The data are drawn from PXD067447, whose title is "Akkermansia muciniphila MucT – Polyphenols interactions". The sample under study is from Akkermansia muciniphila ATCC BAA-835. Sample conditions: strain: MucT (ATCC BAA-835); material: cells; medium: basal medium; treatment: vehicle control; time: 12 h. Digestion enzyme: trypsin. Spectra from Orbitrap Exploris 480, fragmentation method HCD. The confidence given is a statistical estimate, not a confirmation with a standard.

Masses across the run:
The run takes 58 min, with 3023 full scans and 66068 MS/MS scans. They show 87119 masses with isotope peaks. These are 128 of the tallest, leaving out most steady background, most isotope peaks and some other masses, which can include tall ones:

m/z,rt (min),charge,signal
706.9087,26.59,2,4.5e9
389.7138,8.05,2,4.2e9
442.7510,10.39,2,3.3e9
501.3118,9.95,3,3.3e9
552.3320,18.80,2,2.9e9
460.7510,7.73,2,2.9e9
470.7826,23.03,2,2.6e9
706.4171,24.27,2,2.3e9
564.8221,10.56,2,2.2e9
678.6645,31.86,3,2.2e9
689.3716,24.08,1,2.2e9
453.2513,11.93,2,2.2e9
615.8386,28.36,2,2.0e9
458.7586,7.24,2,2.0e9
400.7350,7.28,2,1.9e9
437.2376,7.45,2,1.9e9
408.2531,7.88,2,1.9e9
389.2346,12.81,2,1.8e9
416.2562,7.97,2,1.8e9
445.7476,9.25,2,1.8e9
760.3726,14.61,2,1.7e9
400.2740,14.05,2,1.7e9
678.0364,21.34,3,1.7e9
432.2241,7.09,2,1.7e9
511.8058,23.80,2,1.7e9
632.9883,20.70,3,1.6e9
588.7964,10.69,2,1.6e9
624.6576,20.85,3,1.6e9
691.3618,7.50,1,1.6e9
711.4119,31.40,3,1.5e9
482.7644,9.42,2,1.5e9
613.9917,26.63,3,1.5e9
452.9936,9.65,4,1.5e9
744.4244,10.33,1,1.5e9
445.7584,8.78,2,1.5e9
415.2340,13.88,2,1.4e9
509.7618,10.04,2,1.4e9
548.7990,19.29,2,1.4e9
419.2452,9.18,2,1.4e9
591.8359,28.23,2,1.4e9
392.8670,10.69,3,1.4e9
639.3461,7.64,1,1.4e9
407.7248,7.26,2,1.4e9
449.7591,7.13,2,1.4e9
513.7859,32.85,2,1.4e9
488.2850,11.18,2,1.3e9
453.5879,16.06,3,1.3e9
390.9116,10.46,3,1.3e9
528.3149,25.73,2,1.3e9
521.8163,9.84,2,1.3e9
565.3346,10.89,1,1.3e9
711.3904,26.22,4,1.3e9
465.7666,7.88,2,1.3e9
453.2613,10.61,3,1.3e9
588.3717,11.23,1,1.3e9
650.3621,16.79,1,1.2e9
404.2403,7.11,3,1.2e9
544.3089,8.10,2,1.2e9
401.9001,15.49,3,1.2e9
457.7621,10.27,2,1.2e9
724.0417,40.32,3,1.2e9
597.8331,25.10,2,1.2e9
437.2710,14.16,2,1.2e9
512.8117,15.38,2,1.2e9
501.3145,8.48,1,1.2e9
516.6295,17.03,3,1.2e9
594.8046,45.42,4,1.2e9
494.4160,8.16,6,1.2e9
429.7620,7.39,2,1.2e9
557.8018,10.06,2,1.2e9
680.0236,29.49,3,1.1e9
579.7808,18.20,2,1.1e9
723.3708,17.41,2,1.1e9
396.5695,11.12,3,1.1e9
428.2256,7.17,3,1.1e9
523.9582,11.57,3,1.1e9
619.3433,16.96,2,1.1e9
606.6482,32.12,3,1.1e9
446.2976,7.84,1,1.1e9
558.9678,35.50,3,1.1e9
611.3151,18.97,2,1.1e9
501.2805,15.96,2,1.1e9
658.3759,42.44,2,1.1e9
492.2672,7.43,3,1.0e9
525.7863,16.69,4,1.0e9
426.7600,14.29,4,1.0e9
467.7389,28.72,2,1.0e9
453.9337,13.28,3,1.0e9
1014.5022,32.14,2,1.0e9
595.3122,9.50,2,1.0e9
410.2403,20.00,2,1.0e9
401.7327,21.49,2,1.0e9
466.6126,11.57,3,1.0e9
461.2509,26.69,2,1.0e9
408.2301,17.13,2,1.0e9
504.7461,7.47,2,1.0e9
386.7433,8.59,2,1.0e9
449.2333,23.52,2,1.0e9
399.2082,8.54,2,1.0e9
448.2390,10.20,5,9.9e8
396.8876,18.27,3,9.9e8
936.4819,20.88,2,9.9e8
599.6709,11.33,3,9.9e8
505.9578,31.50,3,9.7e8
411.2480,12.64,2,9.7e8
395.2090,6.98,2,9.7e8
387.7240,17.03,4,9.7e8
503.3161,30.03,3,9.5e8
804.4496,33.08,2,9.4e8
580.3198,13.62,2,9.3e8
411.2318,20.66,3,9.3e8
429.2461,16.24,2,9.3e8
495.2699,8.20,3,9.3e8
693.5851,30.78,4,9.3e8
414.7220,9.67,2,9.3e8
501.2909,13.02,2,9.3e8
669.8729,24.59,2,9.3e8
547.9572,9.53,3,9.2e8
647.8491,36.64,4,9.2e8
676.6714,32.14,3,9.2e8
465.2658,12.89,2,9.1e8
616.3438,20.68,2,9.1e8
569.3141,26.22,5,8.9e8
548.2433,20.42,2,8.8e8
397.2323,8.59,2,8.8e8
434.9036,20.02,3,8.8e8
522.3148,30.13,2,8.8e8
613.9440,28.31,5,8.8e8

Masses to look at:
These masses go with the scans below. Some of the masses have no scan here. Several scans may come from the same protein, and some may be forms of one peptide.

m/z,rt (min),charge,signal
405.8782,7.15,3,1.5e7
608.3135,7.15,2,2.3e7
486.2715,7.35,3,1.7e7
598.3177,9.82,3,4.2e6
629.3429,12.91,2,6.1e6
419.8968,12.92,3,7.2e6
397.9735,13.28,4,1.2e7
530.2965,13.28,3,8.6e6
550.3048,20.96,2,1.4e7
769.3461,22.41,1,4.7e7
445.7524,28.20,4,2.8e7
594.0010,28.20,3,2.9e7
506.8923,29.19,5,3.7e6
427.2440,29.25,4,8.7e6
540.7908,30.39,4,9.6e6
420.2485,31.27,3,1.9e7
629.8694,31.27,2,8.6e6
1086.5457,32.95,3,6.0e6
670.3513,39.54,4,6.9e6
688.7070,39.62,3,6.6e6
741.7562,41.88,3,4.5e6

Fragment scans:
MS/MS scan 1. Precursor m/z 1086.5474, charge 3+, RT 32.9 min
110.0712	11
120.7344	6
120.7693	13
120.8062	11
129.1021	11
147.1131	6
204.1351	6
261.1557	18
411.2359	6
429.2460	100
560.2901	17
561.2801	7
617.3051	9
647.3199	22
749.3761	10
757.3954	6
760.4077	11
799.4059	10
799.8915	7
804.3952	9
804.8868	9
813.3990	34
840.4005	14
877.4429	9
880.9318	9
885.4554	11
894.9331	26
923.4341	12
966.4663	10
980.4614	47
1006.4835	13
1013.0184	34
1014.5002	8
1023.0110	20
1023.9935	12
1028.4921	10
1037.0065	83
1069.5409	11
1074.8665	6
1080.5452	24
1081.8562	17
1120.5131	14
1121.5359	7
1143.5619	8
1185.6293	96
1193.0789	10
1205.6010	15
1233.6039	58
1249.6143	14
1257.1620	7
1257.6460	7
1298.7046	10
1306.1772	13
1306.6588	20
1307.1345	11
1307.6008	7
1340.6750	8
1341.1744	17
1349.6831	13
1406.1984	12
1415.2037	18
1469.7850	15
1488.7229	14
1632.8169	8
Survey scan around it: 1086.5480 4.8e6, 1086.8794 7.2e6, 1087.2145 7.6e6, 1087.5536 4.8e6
Labelled peaks: 147.11 [y1] | 204.14 [y2] | 261.16 [y3] | 429.25 [y5] | 560.29 [y6] | 647.32 [y7] | 760.41 [y8] | 1185.63 [y13] | 1298.70 [y14] | 1469.79 [y16] | 1632.82 [y17] | 885.46 [y18++] | 1013.02 [y21++] | 1069.54 [y22++] | 749.38 [b6] | 877.44 [b7] | 1006.48 [b8] | 1120.51 [b9] | 1233.60 [b10] | 617.31 [b10++] | 1488.72 [b13] | 813.40 [b14++] | 894.93 [b15++] | 923.43 [b16++] | 980.46 [b17++] | 1037.01 [b18++] | 1193.08 [b22++] | 1249.61 [b23++] | 1306.18 [b24++] | 1349.68 [b25++] | 1415.20 [b26++] | 129.10 [y1-H2O] | 804.40 [b14-H2O++] | 804.89 [b14-NH3++] | 1028.49 [b18-NH3++] | 1340.68 [b25-H2O++] | 1341.17 [b25-NH3++] | 1406.20 [b26-H2O++] | 1080.55 [precursor-H2O+++] | 110.07 [imm. H]
Proposed peptides:
#1 RFMQSVQENLPGTHYGNLPGGTLLSMPAGGK (confident)

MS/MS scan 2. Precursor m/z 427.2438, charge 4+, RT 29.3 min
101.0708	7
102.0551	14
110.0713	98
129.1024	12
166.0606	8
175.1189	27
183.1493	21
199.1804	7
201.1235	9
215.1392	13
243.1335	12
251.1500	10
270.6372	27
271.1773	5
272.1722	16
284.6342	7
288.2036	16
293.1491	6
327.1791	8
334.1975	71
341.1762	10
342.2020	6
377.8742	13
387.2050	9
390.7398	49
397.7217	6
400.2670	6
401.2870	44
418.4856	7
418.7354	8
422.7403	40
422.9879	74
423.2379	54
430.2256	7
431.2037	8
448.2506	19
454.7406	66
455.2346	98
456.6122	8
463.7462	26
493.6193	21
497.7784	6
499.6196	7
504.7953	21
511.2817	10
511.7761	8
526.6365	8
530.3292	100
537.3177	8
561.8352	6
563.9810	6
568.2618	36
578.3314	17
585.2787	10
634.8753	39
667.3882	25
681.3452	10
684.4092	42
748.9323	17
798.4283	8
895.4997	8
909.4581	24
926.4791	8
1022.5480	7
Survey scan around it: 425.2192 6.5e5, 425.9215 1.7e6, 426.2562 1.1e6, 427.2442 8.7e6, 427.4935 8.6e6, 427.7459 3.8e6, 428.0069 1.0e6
Labelled peaks: 175.12 [y1] | 288.20 [y2] | 401.29 [y3] | 530.33 [y4] | 667.39 [y5] | 334.20 [y5++] | 390.74 [y6++] | 895.50 [y7] | 448.25 [y7++] | 504.80 [y8++] | 526.64 [y12+++] | 293.15 [b4++] | 926.48 [b7] | 463.75 [b7++] | 511.28 [b12+++] | 271.18 [y2-NH3] | 431.20 [b3-NH3] | 568.26 [b4-NH3] | 284.63 [b4-NH3++] | 681.35 [b5-NH3] | 341.18 [b5-NH3++] | 397.72 [b6-NH3++] | 909.46 [b7-NH3] | 454.74 [b7-H2O++] | 455.23 [b7-NH3++] | 1022.55 [b8-NH3] | 511.78 [b8-NH3++] | 101.07 [a1] | 422.74 [precursor-H2O++++] | 422.99 [precursor-NH3++++] | 215.14 [EL-CO internal] | 243.13 [EL internal] | 251.15 [HL internal] | 342.20 [LLD internal] | 102.06 [imm. E] | 110.07 [imm. H] | 423.24 [precursor-NH3++++ 13C]
Proposed peptides:
#1 QYRHLLDIHELLR (confident)

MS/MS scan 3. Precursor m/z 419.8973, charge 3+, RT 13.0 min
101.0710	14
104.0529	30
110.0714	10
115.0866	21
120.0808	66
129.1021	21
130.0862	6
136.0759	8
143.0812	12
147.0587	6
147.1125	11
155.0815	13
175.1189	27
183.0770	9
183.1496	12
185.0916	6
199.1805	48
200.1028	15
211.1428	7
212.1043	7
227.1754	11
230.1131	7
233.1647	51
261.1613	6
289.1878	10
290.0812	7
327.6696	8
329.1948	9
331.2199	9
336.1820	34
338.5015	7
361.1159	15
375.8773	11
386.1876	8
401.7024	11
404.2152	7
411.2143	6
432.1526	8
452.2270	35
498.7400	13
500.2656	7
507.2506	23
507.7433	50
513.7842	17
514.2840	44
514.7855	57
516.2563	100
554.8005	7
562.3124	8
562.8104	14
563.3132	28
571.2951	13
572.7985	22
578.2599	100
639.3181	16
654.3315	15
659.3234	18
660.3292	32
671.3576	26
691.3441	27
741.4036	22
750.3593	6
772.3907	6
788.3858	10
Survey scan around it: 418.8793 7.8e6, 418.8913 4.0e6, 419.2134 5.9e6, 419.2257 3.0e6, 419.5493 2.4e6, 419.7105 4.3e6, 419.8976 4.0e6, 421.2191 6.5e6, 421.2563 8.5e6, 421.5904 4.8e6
Labelled peaks: 175.12 [y1] | 331.22 [y2] | 671.36 [y6] | 336.18 [y6++] | 401.70 [y7++] | 452.23 [y8++] | 516.26 [y9++] | 572.80 [y10++] | 227.18 [b2] | 741.40 [b7] | 654.33 [y6-NH3] | 327.67 [y6-NH3++] | 507.25 [y9-H2O++] | 507.74 [y9-NH3++] | 199.18 [a2] | 212.10 [PGG internal] | 101.07 [imm. Q] | 104.05 [imm. M]
Proposed peptides:
#1 LIQTMPGGERR (confident)

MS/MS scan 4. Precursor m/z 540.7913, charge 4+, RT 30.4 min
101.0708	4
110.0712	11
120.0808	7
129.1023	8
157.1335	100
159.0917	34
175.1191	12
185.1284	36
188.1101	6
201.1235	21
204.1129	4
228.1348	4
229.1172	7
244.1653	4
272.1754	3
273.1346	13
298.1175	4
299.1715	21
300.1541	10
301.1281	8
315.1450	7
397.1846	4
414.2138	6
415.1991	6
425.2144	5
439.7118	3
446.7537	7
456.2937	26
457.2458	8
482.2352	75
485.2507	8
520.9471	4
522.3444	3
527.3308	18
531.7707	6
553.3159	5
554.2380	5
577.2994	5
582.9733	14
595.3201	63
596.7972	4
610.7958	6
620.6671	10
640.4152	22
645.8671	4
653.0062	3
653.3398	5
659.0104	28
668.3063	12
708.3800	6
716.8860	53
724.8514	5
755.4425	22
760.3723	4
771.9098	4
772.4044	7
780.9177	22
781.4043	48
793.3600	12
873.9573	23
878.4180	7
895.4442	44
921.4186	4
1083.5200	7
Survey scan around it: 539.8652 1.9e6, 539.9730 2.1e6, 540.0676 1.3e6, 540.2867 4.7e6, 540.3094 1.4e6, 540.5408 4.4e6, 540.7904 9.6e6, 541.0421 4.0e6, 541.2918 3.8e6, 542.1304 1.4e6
Labelled peaks: 175.12 [y1] | 456.29 [y4] | 527.33 [y5] | 640.42 [y6] | 755.44 [y7] | 446.75 [y8++] | 716.89 [y13++] | 780.92 [y14++] | 520.95 [y14+++] | 873.96 [y15++] | 582.97 [y15+++] | 620.67 [y16+++] | 659.01 [y17+++] | 185.13 [b2] | 300.15 [b3] | 760.37 [b13++] | 708.38 [y13-NH3++] | 771.91 [y14-H2O++] | 772.40 [y14-NH3++] | 157.13 [a2] | 201.12 [LD-CO internal] | 229.12 [LD internal] | 315.15 [WQ internal] | 415.20 [DLW internal] | 101.07 [imm. Q] | 110.07 [imm. H] | 159.09 [imm. W]
Proposed peptides:
#1 ALDLWQPREGTHDLAPALR via the M+1 peak (confident)

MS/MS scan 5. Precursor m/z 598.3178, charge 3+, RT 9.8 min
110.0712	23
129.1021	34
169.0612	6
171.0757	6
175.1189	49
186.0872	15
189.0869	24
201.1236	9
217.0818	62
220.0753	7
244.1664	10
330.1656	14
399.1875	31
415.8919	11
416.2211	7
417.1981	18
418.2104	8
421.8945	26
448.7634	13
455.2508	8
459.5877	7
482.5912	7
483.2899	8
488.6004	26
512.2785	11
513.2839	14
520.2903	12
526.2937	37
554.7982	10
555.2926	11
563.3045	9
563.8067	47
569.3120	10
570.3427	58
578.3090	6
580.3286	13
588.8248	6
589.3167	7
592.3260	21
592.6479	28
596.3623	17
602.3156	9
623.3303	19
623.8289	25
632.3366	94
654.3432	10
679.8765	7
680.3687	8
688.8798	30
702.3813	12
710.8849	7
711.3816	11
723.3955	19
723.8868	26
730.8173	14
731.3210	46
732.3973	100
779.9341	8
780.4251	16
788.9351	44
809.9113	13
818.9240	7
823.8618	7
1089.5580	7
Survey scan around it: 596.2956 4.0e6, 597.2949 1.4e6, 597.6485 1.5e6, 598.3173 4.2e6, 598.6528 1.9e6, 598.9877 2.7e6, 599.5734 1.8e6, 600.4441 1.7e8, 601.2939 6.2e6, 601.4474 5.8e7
Labelled peaks: 175.12 [y1] | 596.36 [y5] | 448.76 [y8++] | 513.28 [y9++] | 563.81 [y10++] | 632.34 [y11++] | 688.88 [y12++] | 732.40 [y13++] | 488.60 [y13+++] | 788.94 [y14++] | 526.29 [y14+++] | 569.31 [y15+++] | 217.08 [b2] | 330.17 [b3] | 417.20 [b4] | 809.91 [b15++] | 554.80 [y10-H2O++] | 555.29 [y10-NH3++] | 623.33 [y11-H2O++] | 623.83 [y11-NH3++] | 679.88 [y12-H2O++] | 680.37 [y12-NH3++] | 723.40 [y13-H2O++] | 723.89 [y13-NH3++] | 779.93 [y14-H2O++] | 780.43 [y14-NH3++] | 399.19 [b4-H2O] | 189.09 [a2] | 592.65 [precursor-NH3+++] | 201.12 [IS internal] | 110.07 [imm. H]
Proposed peptides:
#1 SEISIHTESGRPPARR (confident)

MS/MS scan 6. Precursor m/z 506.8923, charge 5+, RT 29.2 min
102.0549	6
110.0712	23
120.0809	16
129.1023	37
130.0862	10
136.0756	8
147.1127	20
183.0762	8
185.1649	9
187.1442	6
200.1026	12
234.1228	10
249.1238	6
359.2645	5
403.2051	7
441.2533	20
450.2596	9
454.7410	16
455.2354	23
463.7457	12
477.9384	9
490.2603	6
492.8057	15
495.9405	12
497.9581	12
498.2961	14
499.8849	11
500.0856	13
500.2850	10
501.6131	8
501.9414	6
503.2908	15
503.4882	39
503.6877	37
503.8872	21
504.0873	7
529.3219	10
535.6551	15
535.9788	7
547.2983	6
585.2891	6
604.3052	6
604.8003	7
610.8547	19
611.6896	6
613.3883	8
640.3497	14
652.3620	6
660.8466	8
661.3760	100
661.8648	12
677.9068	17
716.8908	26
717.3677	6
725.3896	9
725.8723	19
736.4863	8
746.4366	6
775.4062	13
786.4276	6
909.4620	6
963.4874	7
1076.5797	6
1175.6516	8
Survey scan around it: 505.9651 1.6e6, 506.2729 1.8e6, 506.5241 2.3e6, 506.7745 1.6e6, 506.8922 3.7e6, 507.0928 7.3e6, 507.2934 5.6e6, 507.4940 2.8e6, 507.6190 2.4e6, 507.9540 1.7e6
Labelled peaks: 147.11 [y1] | 613.39 [y11++] | 677.91 [y12++] | 746.44 [y13++] | 497.96 [y13+++] | 535.66 [y14+++] | 611.69 [y16+++] | 585.29 [b4] | 463.75 [b7++] | 129.10 [y1-H2O] | 130.09 [y1-NH3] | 909.46 [b7-NH3] | 454.74 [b7-H2O++] | 455.24 [b7-NH3++] | 503.29 [precursor-H2O^5] | 503.49 [precursor-NH3^5] | 102.05 [imm. E] | 110.07 [imm. H] | 136.08 [imm. Y] | 498.30 [y13+++ 13C] | 503.69 [precursor-NH3^5 13C] | 503.89 [precursor-NH3^5 13C2] | 504.09 [precursor-NH3^5 13C3]
Proposed peptides:
#1 QYRHLLDIHELLRVTGPDKVK (fairly confident)

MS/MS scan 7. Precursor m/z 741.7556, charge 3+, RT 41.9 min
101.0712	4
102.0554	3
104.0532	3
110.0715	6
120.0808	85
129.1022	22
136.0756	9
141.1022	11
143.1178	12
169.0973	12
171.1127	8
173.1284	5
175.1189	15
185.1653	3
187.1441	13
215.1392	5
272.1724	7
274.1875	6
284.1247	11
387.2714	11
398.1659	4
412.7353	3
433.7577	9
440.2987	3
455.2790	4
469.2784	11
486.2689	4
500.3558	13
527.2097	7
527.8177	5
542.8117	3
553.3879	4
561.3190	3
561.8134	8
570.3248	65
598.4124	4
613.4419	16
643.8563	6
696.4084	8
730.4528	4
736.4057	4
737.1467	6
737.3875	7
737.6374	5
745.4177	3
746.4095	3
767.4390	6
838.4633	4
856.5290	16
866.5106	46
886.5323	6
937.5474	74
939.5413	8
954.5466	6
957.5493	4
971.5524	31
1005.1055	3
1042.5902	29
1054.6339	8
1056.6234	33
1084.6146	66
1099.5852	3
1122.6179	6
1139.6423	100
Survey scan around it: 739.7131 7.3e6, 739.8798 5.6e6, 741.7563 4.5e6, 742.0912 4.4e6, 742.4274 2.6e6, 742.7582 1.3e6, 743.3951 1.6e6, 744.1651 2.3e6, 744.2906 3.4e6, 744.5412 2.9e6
Labelled peaks: 175.12 [y1] | 274.19 [y2] | 387.27 [y3] | 500.36 [y4] | 613.44 [y5] | 856.53 [y7] | 971.55 [y8] | 1042.59 [y9] | 1139.64 [y10] | 570.32 [y10++] | 643.86 [y11++] | 171.11 [b2] | 440.30 [b4] | 553.39 [b5] | 866.51 [b8] | 433.76 [b8++] | 937.55 [b9] | 469.28 [b9++] | 1084.61 [b10] | 542.81 [b10++] | 1122.62 [y10-NH3] | 561.32 [y10-H2O++] | 561.81 [y10-NH3++] | 143.12 [a2] | 1056.62 [a10] | 141.10 [PA-CO internal] | 169.10 [PA internal] | 284.12 [PAD internal] | 398.17 [PADN internal] | 527.21 [PADNE internal] | 102.06 [imm. E] | 120.08 [imm. F]
Proposed peptides:
#1 AVLRLPTDAFPADNELLLVR (confident)

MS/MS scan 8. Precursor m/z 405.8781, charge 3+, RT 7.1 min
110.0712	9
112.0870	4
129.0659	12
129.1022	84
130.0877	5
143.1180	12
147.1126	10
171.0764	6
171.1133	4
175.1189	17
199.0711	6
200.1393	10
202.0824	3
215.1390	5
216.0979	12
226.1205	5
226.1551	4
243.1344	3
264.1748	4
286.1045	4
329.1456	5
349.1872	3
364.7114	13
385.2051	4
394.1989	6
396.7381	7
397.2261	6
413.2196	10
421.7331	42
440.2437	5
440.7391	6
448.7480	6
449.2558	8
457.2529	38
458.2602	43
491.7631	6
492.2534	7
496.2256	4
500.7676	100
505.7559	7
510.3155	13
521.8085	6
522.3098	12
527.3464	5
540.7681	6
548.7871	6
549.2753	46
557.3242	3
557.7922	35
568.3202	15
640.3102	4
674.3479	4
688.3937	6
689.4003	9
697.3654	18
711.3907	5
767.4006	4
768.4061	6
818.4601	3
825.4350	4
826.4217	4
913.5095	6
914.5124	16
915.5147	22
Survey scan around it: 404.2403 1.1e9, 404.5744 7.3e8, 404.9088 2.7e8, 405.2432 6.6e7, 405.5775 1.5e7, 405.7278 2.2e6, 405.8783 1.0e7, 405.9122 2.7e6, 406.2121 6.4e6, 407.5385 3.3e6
Labelled peaks: 175.12 [y1] | 527.35 [y4] | 264.17 [y4++] | 364.71 [y6++] | 421.73 [y7++] | 457.25 [y8++] | 500.77 [y9++] | 557.79 [y10++] | 216.10 [b2] | 510.32 [y4-NH3] | 711.39 [y6-NH3] | 825.44 [y7-NH3] | 413.22 [y7-NH3++] | 491.76 [y9-H2O++] | 492.25 [y9-NH3++] | 548.79 [y10-H2O++] | 549.28 [y10-NH3++] | 199.07 [b2-NH3] | 286.10 [b3-NH3] | 202.08 [NS internal] | 112.09 [imm. R-NH3]
Proposed peptides:
#1 TNSANSNPVRR (confident)

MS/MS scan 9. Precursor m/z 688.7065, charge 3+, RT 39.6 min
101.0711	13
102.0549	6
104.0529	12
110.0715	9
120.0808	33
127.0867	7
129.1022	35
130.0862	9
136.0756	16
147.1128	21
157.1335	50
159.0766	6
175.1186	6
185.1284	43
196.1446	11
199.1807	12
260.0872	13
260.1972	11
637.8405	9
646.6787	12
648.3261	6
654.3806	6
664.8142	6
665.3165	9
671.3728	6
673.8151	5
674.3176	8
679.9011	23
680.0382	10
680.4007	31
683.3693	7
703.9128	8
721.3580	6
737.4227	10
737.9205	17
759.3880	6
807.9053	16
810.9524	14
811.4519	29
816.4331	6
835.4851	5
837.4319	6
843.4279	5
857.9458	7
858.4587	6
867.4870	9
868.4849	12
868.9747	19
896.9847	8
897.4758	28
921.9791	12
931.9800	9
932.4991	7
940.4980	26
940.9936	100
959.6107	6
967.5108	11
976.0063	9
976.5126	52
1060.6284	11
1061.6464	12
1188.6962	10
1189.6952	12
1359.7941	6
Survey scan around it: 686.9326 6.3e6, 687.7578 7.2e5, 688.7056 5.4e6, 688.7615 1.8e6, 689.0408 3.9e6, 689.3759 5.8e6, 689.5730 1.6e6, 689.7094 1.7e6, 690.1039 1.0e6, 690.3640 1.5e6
Labelled peaks: 147.11 [y1] | 260.20 [y2] | 1060.63 [y9] | 1188.70 [y10] | 679.90 [y12++] | 737.42 [y13++] | 810.95 [y14++] | 896.98 [y16++] | 940.50 [y17++] | 976.01 [y18++] | 185.13 [b2] | 129.10 [y1-H2O] | 130.09 [y1-NH3] | 931.98 [y17-NH3++] | 967.51 [y18-NH3++] | 157.13 [a2] | 260.09 [SGD internal] | 101.07 [imm. Q] | 102.05 [imm. E] | 120.08 [imm. F] | 680.40 [y12++ 13C] | 737.92 [y13++ 13C] | 1189.70 [y10 13C]
Proposed peptides:
#1 IASGDFDGLQTELRSTLLK (confident)

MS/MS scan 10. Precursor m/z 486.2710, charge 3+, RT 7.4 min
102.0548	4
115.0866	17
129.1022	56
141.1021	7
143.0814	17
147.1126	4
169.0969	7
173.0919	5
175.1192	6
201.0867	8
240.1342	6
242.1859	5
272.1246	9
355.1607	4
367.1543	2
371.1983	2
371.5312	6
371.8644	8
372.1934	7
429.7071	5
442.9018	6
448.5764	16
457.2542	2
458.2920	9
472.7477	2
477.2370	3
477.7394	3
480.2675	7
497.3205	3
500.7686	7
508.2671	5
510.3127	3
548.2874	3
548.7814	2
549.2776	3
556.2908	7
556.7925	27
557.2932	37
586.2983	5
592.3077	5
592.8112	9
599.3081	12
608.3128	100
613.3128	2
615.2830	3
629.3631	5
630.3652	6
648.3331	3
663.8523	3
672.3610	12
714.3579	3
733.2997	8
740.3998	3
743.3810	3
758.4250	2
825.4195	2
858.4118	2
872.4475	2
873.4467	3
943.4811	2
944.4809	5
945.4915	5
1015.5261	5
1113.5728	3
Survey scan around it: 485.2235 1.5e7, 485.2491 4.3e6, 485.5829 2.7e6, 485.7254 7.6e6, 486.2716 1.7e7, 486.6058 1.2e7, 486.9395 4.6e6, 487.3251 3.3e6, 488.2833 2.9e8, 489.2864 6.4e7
Relative to scan 8, this peptide measures about 241.18 Da heavier. Shared peaks include that scan's y1, y8++ and y9++.
Labelled peaks: 175.12 [y1] | 457.25 [y8++] | 500.77 [y9++] | 372.19 [y10+++] | 608.31 [y11++] | 672.36 [y12++] | 448.58 [y12+++] | 242.19 [b2] | 510.31 [y4-NH3] | 548.78 [y10-H2O++] | 549.28 [y10-NH3++] | 599.31 [y11-H2O++] | 663.85 [y12-NH3++] | 480.27 [precursor-H2O+++]
Proposed peptides:
#1 LKTNSANSNPVRR (fairly confident)

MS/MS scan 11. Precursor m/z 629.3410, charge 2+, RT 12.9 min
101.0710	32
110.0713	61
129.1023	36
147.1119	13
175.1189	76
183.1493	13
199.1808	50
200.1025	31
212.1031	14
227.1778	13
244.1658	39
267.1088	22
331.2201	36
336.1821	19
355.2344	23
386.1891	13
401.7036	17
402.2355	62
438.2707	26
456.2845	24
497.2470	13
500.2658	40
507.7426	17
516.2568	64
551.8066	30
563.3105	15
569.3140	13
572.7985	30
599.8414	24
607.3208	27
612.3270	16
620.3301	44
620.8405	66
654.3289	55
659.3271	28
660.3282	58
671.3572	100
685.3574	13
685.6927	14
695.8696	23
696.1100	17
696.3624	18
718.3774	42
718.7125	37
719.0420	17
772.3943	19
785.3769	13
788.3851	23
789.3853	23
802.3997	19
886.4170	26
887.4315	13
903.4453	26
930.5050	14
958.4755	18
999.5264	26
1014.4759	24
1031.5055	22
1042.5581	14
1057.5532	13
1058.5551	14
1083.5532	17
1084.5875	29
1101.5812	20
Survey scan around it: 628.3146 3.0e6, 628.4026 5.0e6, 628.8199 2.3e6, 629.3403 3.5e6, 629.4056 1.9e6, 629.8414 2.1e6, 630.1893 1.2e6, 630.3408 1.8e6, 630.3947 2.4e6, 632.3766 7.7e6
The same neutral mass as scan 3, in a different charge state and at about the same time. The peaks in common include scan 3's b2, y1, y2, y6, y6++, y7++, y9++ and y10++.
Labelled peaks: 175.12 [y1] | 331.22 [y2] | 671.36 [y6] | 336.18 [y6++] | 802.40 [y7] | 401.70 [y7++] | 903.45 [y8] | 1031.51 [y9] | 516.26 [y9++] | 572.80 [y10++] | 227.18 [b2] | 355.23 [b3] | 456.28 [b4] | 1083.55 [b10] | 654.33 [y6-NH3] | 785.38 [y7-NH3] | 886.42 [y8-NH3] | 1014.48 [y9-NH3] | 507.74 [y9-NH3++] | 438.27 [b4-H2O] | 569.31 [b5-H2O] | 199.18 [a2] | 620.33 [precursor-H2O++] | 212.10 [PGG internal] | 497.25 [PGGER internal] | 101.07 [imm. Q]
Proposed peptides:
#1 LIQTMPGGERR (confident)

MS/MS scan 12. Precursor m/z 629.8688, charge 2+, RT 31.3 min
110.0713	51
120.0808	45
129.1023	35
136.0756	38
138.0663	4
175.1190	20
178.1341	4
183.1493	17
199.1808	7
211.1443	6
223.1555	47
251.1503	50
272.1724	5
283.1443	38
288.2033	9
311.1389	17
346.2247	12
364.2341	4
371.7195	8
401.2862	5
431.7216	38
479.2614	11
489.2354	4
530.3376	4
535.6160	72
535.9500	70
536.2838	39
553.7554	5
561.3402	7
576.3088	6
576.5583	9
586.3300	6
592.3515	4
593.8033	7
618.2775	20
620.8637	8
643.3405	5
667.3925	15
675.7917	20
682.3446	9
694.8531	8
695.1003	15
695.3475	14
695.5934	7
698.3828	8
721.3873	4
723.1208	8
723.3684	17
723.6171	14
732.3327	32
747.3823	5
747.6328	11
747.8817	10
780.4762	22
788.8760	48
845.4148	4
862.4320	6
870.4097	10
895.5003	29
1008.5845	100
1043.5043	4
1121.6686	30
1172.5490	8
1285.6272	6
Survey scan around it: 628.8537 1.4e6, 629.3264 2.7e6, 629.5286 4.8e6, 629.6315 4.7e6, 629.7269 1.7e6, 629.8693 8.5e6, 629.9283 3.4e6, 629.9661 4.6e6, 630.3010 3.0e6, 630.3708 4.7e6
Compared with scan 2, this peptide measures about 447.22 Da lighter. The peaks in common include scan 2's y1, y2, y3, y5 and y7. Moved by the same mass: that scan's b7 to 479.26 (b4 here).
Labelled peaks: 175.12 [y1] | 288.20 [y2] | 401.29 [y3] | 667.39 [y5] | 780.48 [y6] | 895.50 [y7] | 1008.58 [y8] | 1121.67 [y9] | 561.34 [y9++] | 251.15 [b2] | 364.23 [b3] | 479.26 [b4] | 592.35 [b5] | 346.22 [b3-H2O] | 223.16 [a2] | 620.86 [precursor-H2O++] | 110.07 [imm. H]
Proposed peptides:
#1 HLLDIHELLR (confident)

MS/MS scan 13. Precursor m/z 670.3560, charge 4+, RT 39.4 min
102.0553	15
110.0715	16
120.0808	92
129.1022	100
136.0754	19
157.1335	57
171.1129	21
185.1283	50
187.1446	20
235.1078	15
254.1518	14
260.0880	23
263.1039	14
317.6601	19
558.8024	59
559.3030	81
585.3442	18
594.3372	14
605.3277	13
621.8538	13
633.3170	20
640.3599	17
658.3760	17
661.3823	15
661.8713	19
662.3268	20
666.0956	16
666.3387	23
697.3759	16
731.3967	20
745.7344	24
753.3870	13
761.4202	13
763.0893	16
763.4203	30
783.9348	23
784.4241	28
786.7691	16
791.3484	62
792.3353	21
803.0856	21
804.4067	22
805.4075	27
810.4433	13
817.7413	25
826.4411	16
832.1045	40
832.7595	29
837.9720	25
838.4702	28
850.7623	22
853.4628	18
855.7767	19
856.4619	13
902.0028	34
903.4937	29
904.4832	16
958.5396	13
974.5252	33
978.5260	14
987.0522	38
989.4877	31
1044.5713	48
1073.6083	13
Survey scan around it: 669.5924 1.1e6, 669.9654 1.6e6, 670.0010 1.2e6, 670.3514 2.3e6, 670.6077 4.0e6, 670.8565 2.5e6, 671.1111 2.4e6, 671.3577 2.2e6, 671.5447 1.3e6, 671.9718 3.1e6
Compared with scan 9, the neutral mass is about 614.30 Da heavier. Recurring here: scan 9's b2. Moved by the same mass, divided by the ion's charge: that scan's y1 to 761.42 (y7 here), y12++ to 987.05 (y18++ here), y13++ to 1044.57 (y19++ here).
Labelled peaks: 633.32 [y6] | 761.42 [y7] | 837.97 [y15++] | 902.00 [y16++] | 958.54 [y17++] | 987.05 [y18++] | 658.38 [y18+++] | 1044.57 [y19++] | 745.73 [y20+++] | 803.09 [y22+++] | 832.10 [y23+++] | 855.78 [y24+++] | 185.13 [b2] | 129.10 [y1-H2O] | 978.53 [y18-NH3++] | 254.15 [b3-H2O] | 157.13 [a2] | 666.10 [precursor-NH3++++] | 260.09 [SGD internal] | 102.06 [imm. E] | 120.08 [imm. F] | 838.47 [y15++ 13C]
Proposed peptides:
#1 IASGDFDGLQTELRSTLLKAGEQTK (fairly confident)

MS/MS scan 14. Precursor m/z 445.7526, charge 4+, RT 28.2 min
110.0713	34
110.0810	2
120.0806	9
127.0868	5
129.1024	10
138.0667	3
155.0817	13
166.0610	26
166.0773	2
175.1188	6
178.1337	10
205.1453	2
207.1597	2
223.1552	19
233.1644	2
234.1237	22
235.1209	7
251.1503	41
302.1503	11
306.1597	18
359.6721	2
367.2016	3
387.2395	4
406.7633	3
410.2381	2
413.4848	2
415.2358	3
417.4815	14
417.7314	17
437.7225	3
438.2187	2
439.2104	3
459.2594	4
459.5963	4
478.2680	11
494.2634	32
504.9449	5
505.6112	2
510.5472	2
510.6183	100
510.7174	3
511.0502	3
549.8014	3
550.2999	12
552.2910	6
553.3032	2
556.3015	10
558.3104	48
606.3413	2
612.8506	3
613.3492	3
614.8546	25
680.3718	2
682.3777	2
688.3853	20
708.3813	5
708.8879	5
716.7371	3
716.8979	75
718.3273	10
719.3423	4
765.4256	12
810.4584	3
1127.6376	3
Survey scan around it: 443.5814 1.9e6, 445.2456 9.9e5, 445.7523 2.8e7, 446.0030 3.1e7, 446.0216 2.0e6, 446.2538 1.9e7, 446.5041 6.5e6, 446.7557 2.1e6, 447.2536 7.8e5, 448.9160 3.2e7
Labelled peaks: 175.12 [y1] | 306.16 [y2] | 718.33 [y5] | 359.67 [y5++] | 437.72 [y6++] | 494.26 [y7++] | 558.31 [y8++] | 614.85 [y9++] | 410.24 [y9+++] | 688.39 [y10++] | 459.26 [y10+++] | 716.90 [y11++] | 478.27 [y11+++] | 765.43 [y12++] | 510.62 [y12+++] | 556.30 [y13+++] | 417.48 [y13++++] | 251.15 [b2] | 552.29 [b5] | 387.24 [b10+++] | 549.80 [y8-NH3++] | 606.34 [y9-NH3++] | 708.38 [y11-NH3++] | 223.16 [a2] | 127.09 [PG-CO internal] | 155.08 [PG internal] | 235.12 [HP internal] | 302.15 [PGF internal] | 415.24 [PGFI internal] | 439.21 [HPGF internal] | 110.07 [imm. H] | 120.08 [imm. F] | 417.73 [y13++++ 13C] | 459.60 [y10+++ 13C] | 708.89 [y11-NH3++ 13C]
Proposed peptides:
#1 LHPGFIKLRPWEMR (confident)

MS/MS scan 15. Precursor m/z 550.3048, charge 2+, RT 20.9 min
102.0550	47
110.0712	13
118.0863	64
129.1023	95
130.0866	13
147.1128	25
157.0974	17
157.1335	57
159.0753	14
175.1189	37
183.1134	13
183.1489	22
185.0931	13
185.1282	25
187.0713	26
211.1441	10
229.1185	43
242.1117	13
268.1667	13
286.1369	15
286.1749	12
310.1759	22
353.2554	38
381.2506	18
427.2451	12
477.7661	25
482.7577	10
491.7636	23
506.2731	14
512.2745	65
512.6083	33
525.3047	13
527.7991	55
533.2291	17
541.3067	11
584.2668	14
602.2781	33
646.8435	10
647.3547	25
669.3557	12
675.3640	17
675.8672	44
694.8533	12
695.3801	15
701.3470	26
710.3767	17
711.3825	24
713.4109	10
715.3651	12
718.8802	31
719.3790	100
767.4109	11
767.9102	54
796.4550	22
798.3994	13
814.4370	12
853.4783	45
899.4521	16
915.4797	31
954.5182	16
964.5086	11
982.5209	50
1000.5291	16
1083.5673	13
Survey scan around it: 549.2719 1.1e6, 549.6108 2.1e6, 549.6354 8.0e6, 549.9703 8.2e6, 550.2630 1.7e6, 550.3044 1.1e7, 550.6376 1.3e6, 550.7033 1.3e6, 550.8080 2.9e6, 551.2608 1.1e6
Labelled peaks: no ion series assigned
Proposed peptides: none found

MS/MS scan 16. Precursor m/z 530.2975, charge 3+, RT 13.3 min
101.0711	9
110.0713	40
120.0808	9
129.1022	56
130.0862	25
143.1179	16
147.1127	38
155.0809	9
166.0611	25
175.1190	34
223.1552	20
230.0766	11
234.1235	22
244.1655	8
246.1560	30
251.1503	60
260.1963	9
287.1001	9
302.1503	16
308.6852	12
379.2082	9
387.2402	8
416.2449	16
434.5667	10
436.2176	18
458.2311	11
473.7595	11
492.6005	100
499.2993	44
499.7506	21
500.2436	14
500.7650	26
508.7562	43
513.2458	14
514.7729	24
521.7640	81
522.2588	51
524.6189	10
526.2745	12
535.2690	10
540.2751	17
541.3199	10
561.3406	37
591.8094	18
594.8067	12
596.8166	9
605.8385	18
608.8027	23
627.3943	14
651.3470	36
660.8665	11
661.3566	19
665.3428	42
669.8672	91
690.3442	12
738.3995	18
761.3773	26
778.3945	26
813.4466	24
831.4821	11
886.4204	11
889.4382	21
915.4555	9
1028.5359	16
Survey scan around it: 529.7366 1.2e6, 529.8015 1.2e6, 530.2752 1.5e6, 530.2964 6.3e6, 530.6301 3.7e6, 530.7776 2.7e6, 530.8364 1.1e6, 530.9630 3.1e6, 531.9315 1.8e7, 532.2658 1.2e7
Labelled peaks: 147.11 [y1] | 260.20 [y2] | 561.34 [y5] | 541.32 [y9++] | 605.84 [y10++] | 669.87 [y11++] | 738.40 [y12++] | 492.60 [y12+++] | 251.15 [b2] | 379.21 [b3] | 778.39 [b6] | 1028.54 [b8] | 514.77 [b8++] | 591.81 [b10++] | 665.34 [b11++] | 129.10 [y1-H2O] | 130.09 [y1-NH3] | 660.87 [y11-H2O++] | 661.36 [y11-NH3++] | 223.16 [a2] | 524.62 [precursor-NH3+++] | 302.15 [PGF internal] | 101.07 [imm. Q] | 110.07 [imm. H] | 120.08 [imm. F]
Proposed peptides:
#1 LHQENRLHPGFIK (confident)

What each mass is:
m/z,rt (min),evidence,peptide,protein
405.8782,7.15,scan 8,TNSANSNPVRR,Tetratricopeptide TPR_2 repeat protein (B2UL83)
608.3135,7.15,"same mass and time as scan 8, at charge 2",TNSANSNPVRR,Tetratricopeptide TPR_2 repeat protein (B2UL83)
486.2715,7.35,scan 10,LKTNSANSNPVRR,Tetratricopeptide TPR_2 repeat protein (B2UL83)
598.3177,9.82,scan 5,SEISIHTESGRPPARR,Aerotolerance regulator N-terminal domain-containing protein (B2URA5)
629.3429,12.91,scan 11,LIQTMPGGERR,Aerotolerance regulator N-terminal domain-containing protein (B2URA5)
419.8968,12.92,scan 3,LIQTMPGGERR,Aerotolerance regulator N-terminal domain-containing protein (B2URA5)
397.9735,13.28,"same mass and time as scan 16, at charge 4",LHQENRLHPGFIK,Tetratricopeptide TPR_2 repeat protein (B2UL83)
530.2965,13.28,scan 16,LHQENRLHPGFIK,Tetratricopeptide TPR_2 repeat protein (B2UL83)
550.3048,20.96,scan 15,unlabelled,-
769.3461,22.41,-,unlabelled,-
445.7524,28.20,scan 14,LHPGFIKLRPWEMR,Tetratricopeptide TPR_2 repeat protein (B2UL83)
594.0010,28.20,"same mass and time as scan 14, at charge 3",LHPGFIKLRPWEMR,Tetratricopeptide TPR_2 repeat protein (B2UL83)
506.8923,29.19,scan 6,QYRHLLDIHELLRVTGPDKVK,Tetratricopeptide TPR_2 repeat protein (B2UL83)
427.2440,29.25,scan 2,QYRHLLDIHELLR,Tetratricopeptide TPR_2 repeat protein (B2UL83)
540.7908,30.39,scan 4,ALDLWQPREGTHDLAPALR via the M+1 peak,Aerotolerance regulator N-terminal domain-containing protein (B2URA5)
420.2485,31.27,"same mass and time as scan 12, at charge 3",HLLDIHELLR,Tetratricopeptide TPR_2 repeat protein (B2UL83)
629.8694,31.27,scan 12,HLLDIHELLR,Tetratricopeptide TPR_2 repeat protein (B2UL83)
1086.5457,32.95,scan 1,RFMQSVQENLPGTHYGNLPGGTLLSMPAGGK,Aerotolerance regulator N-terminal domain-containing protein (B2URA5)
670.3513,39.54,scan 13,IASGDFDGLQTELRSTLLKAGEQTK,Tetratricopeptide TPR_2 repeat protein (B2UL83)
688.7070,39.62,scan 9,IASGDFDGLQTELRSTLLK,Tetratricopeptide TPR_2 repeat protein (B2UL83)
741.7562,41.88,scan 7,AVLRLPTDAFPADNELLLVR,Aerotolerance regulator N-terminal domain-containing protein (B2URA5)

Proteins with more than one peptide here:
- Scans 1, 3, 4, 5, 7 and 11: 5 peptides of Aerotolerance regulator N-terminal domain-containing protein (Amuc_1165, B2URA5). These scans cover residues 152-170, 238-253, 276-295 and 439-480 of its 575 residues.
- Scans 2, 6, 8, 9, 10, 12, 13, 14 and 16: 9 peptides of Tetratricopeptide TPR_2 repeat protein (Amuc_0025, B2UL83). These scans cover residues 80-104, 114-134, 213-225 and 232-251 of its 777 residues.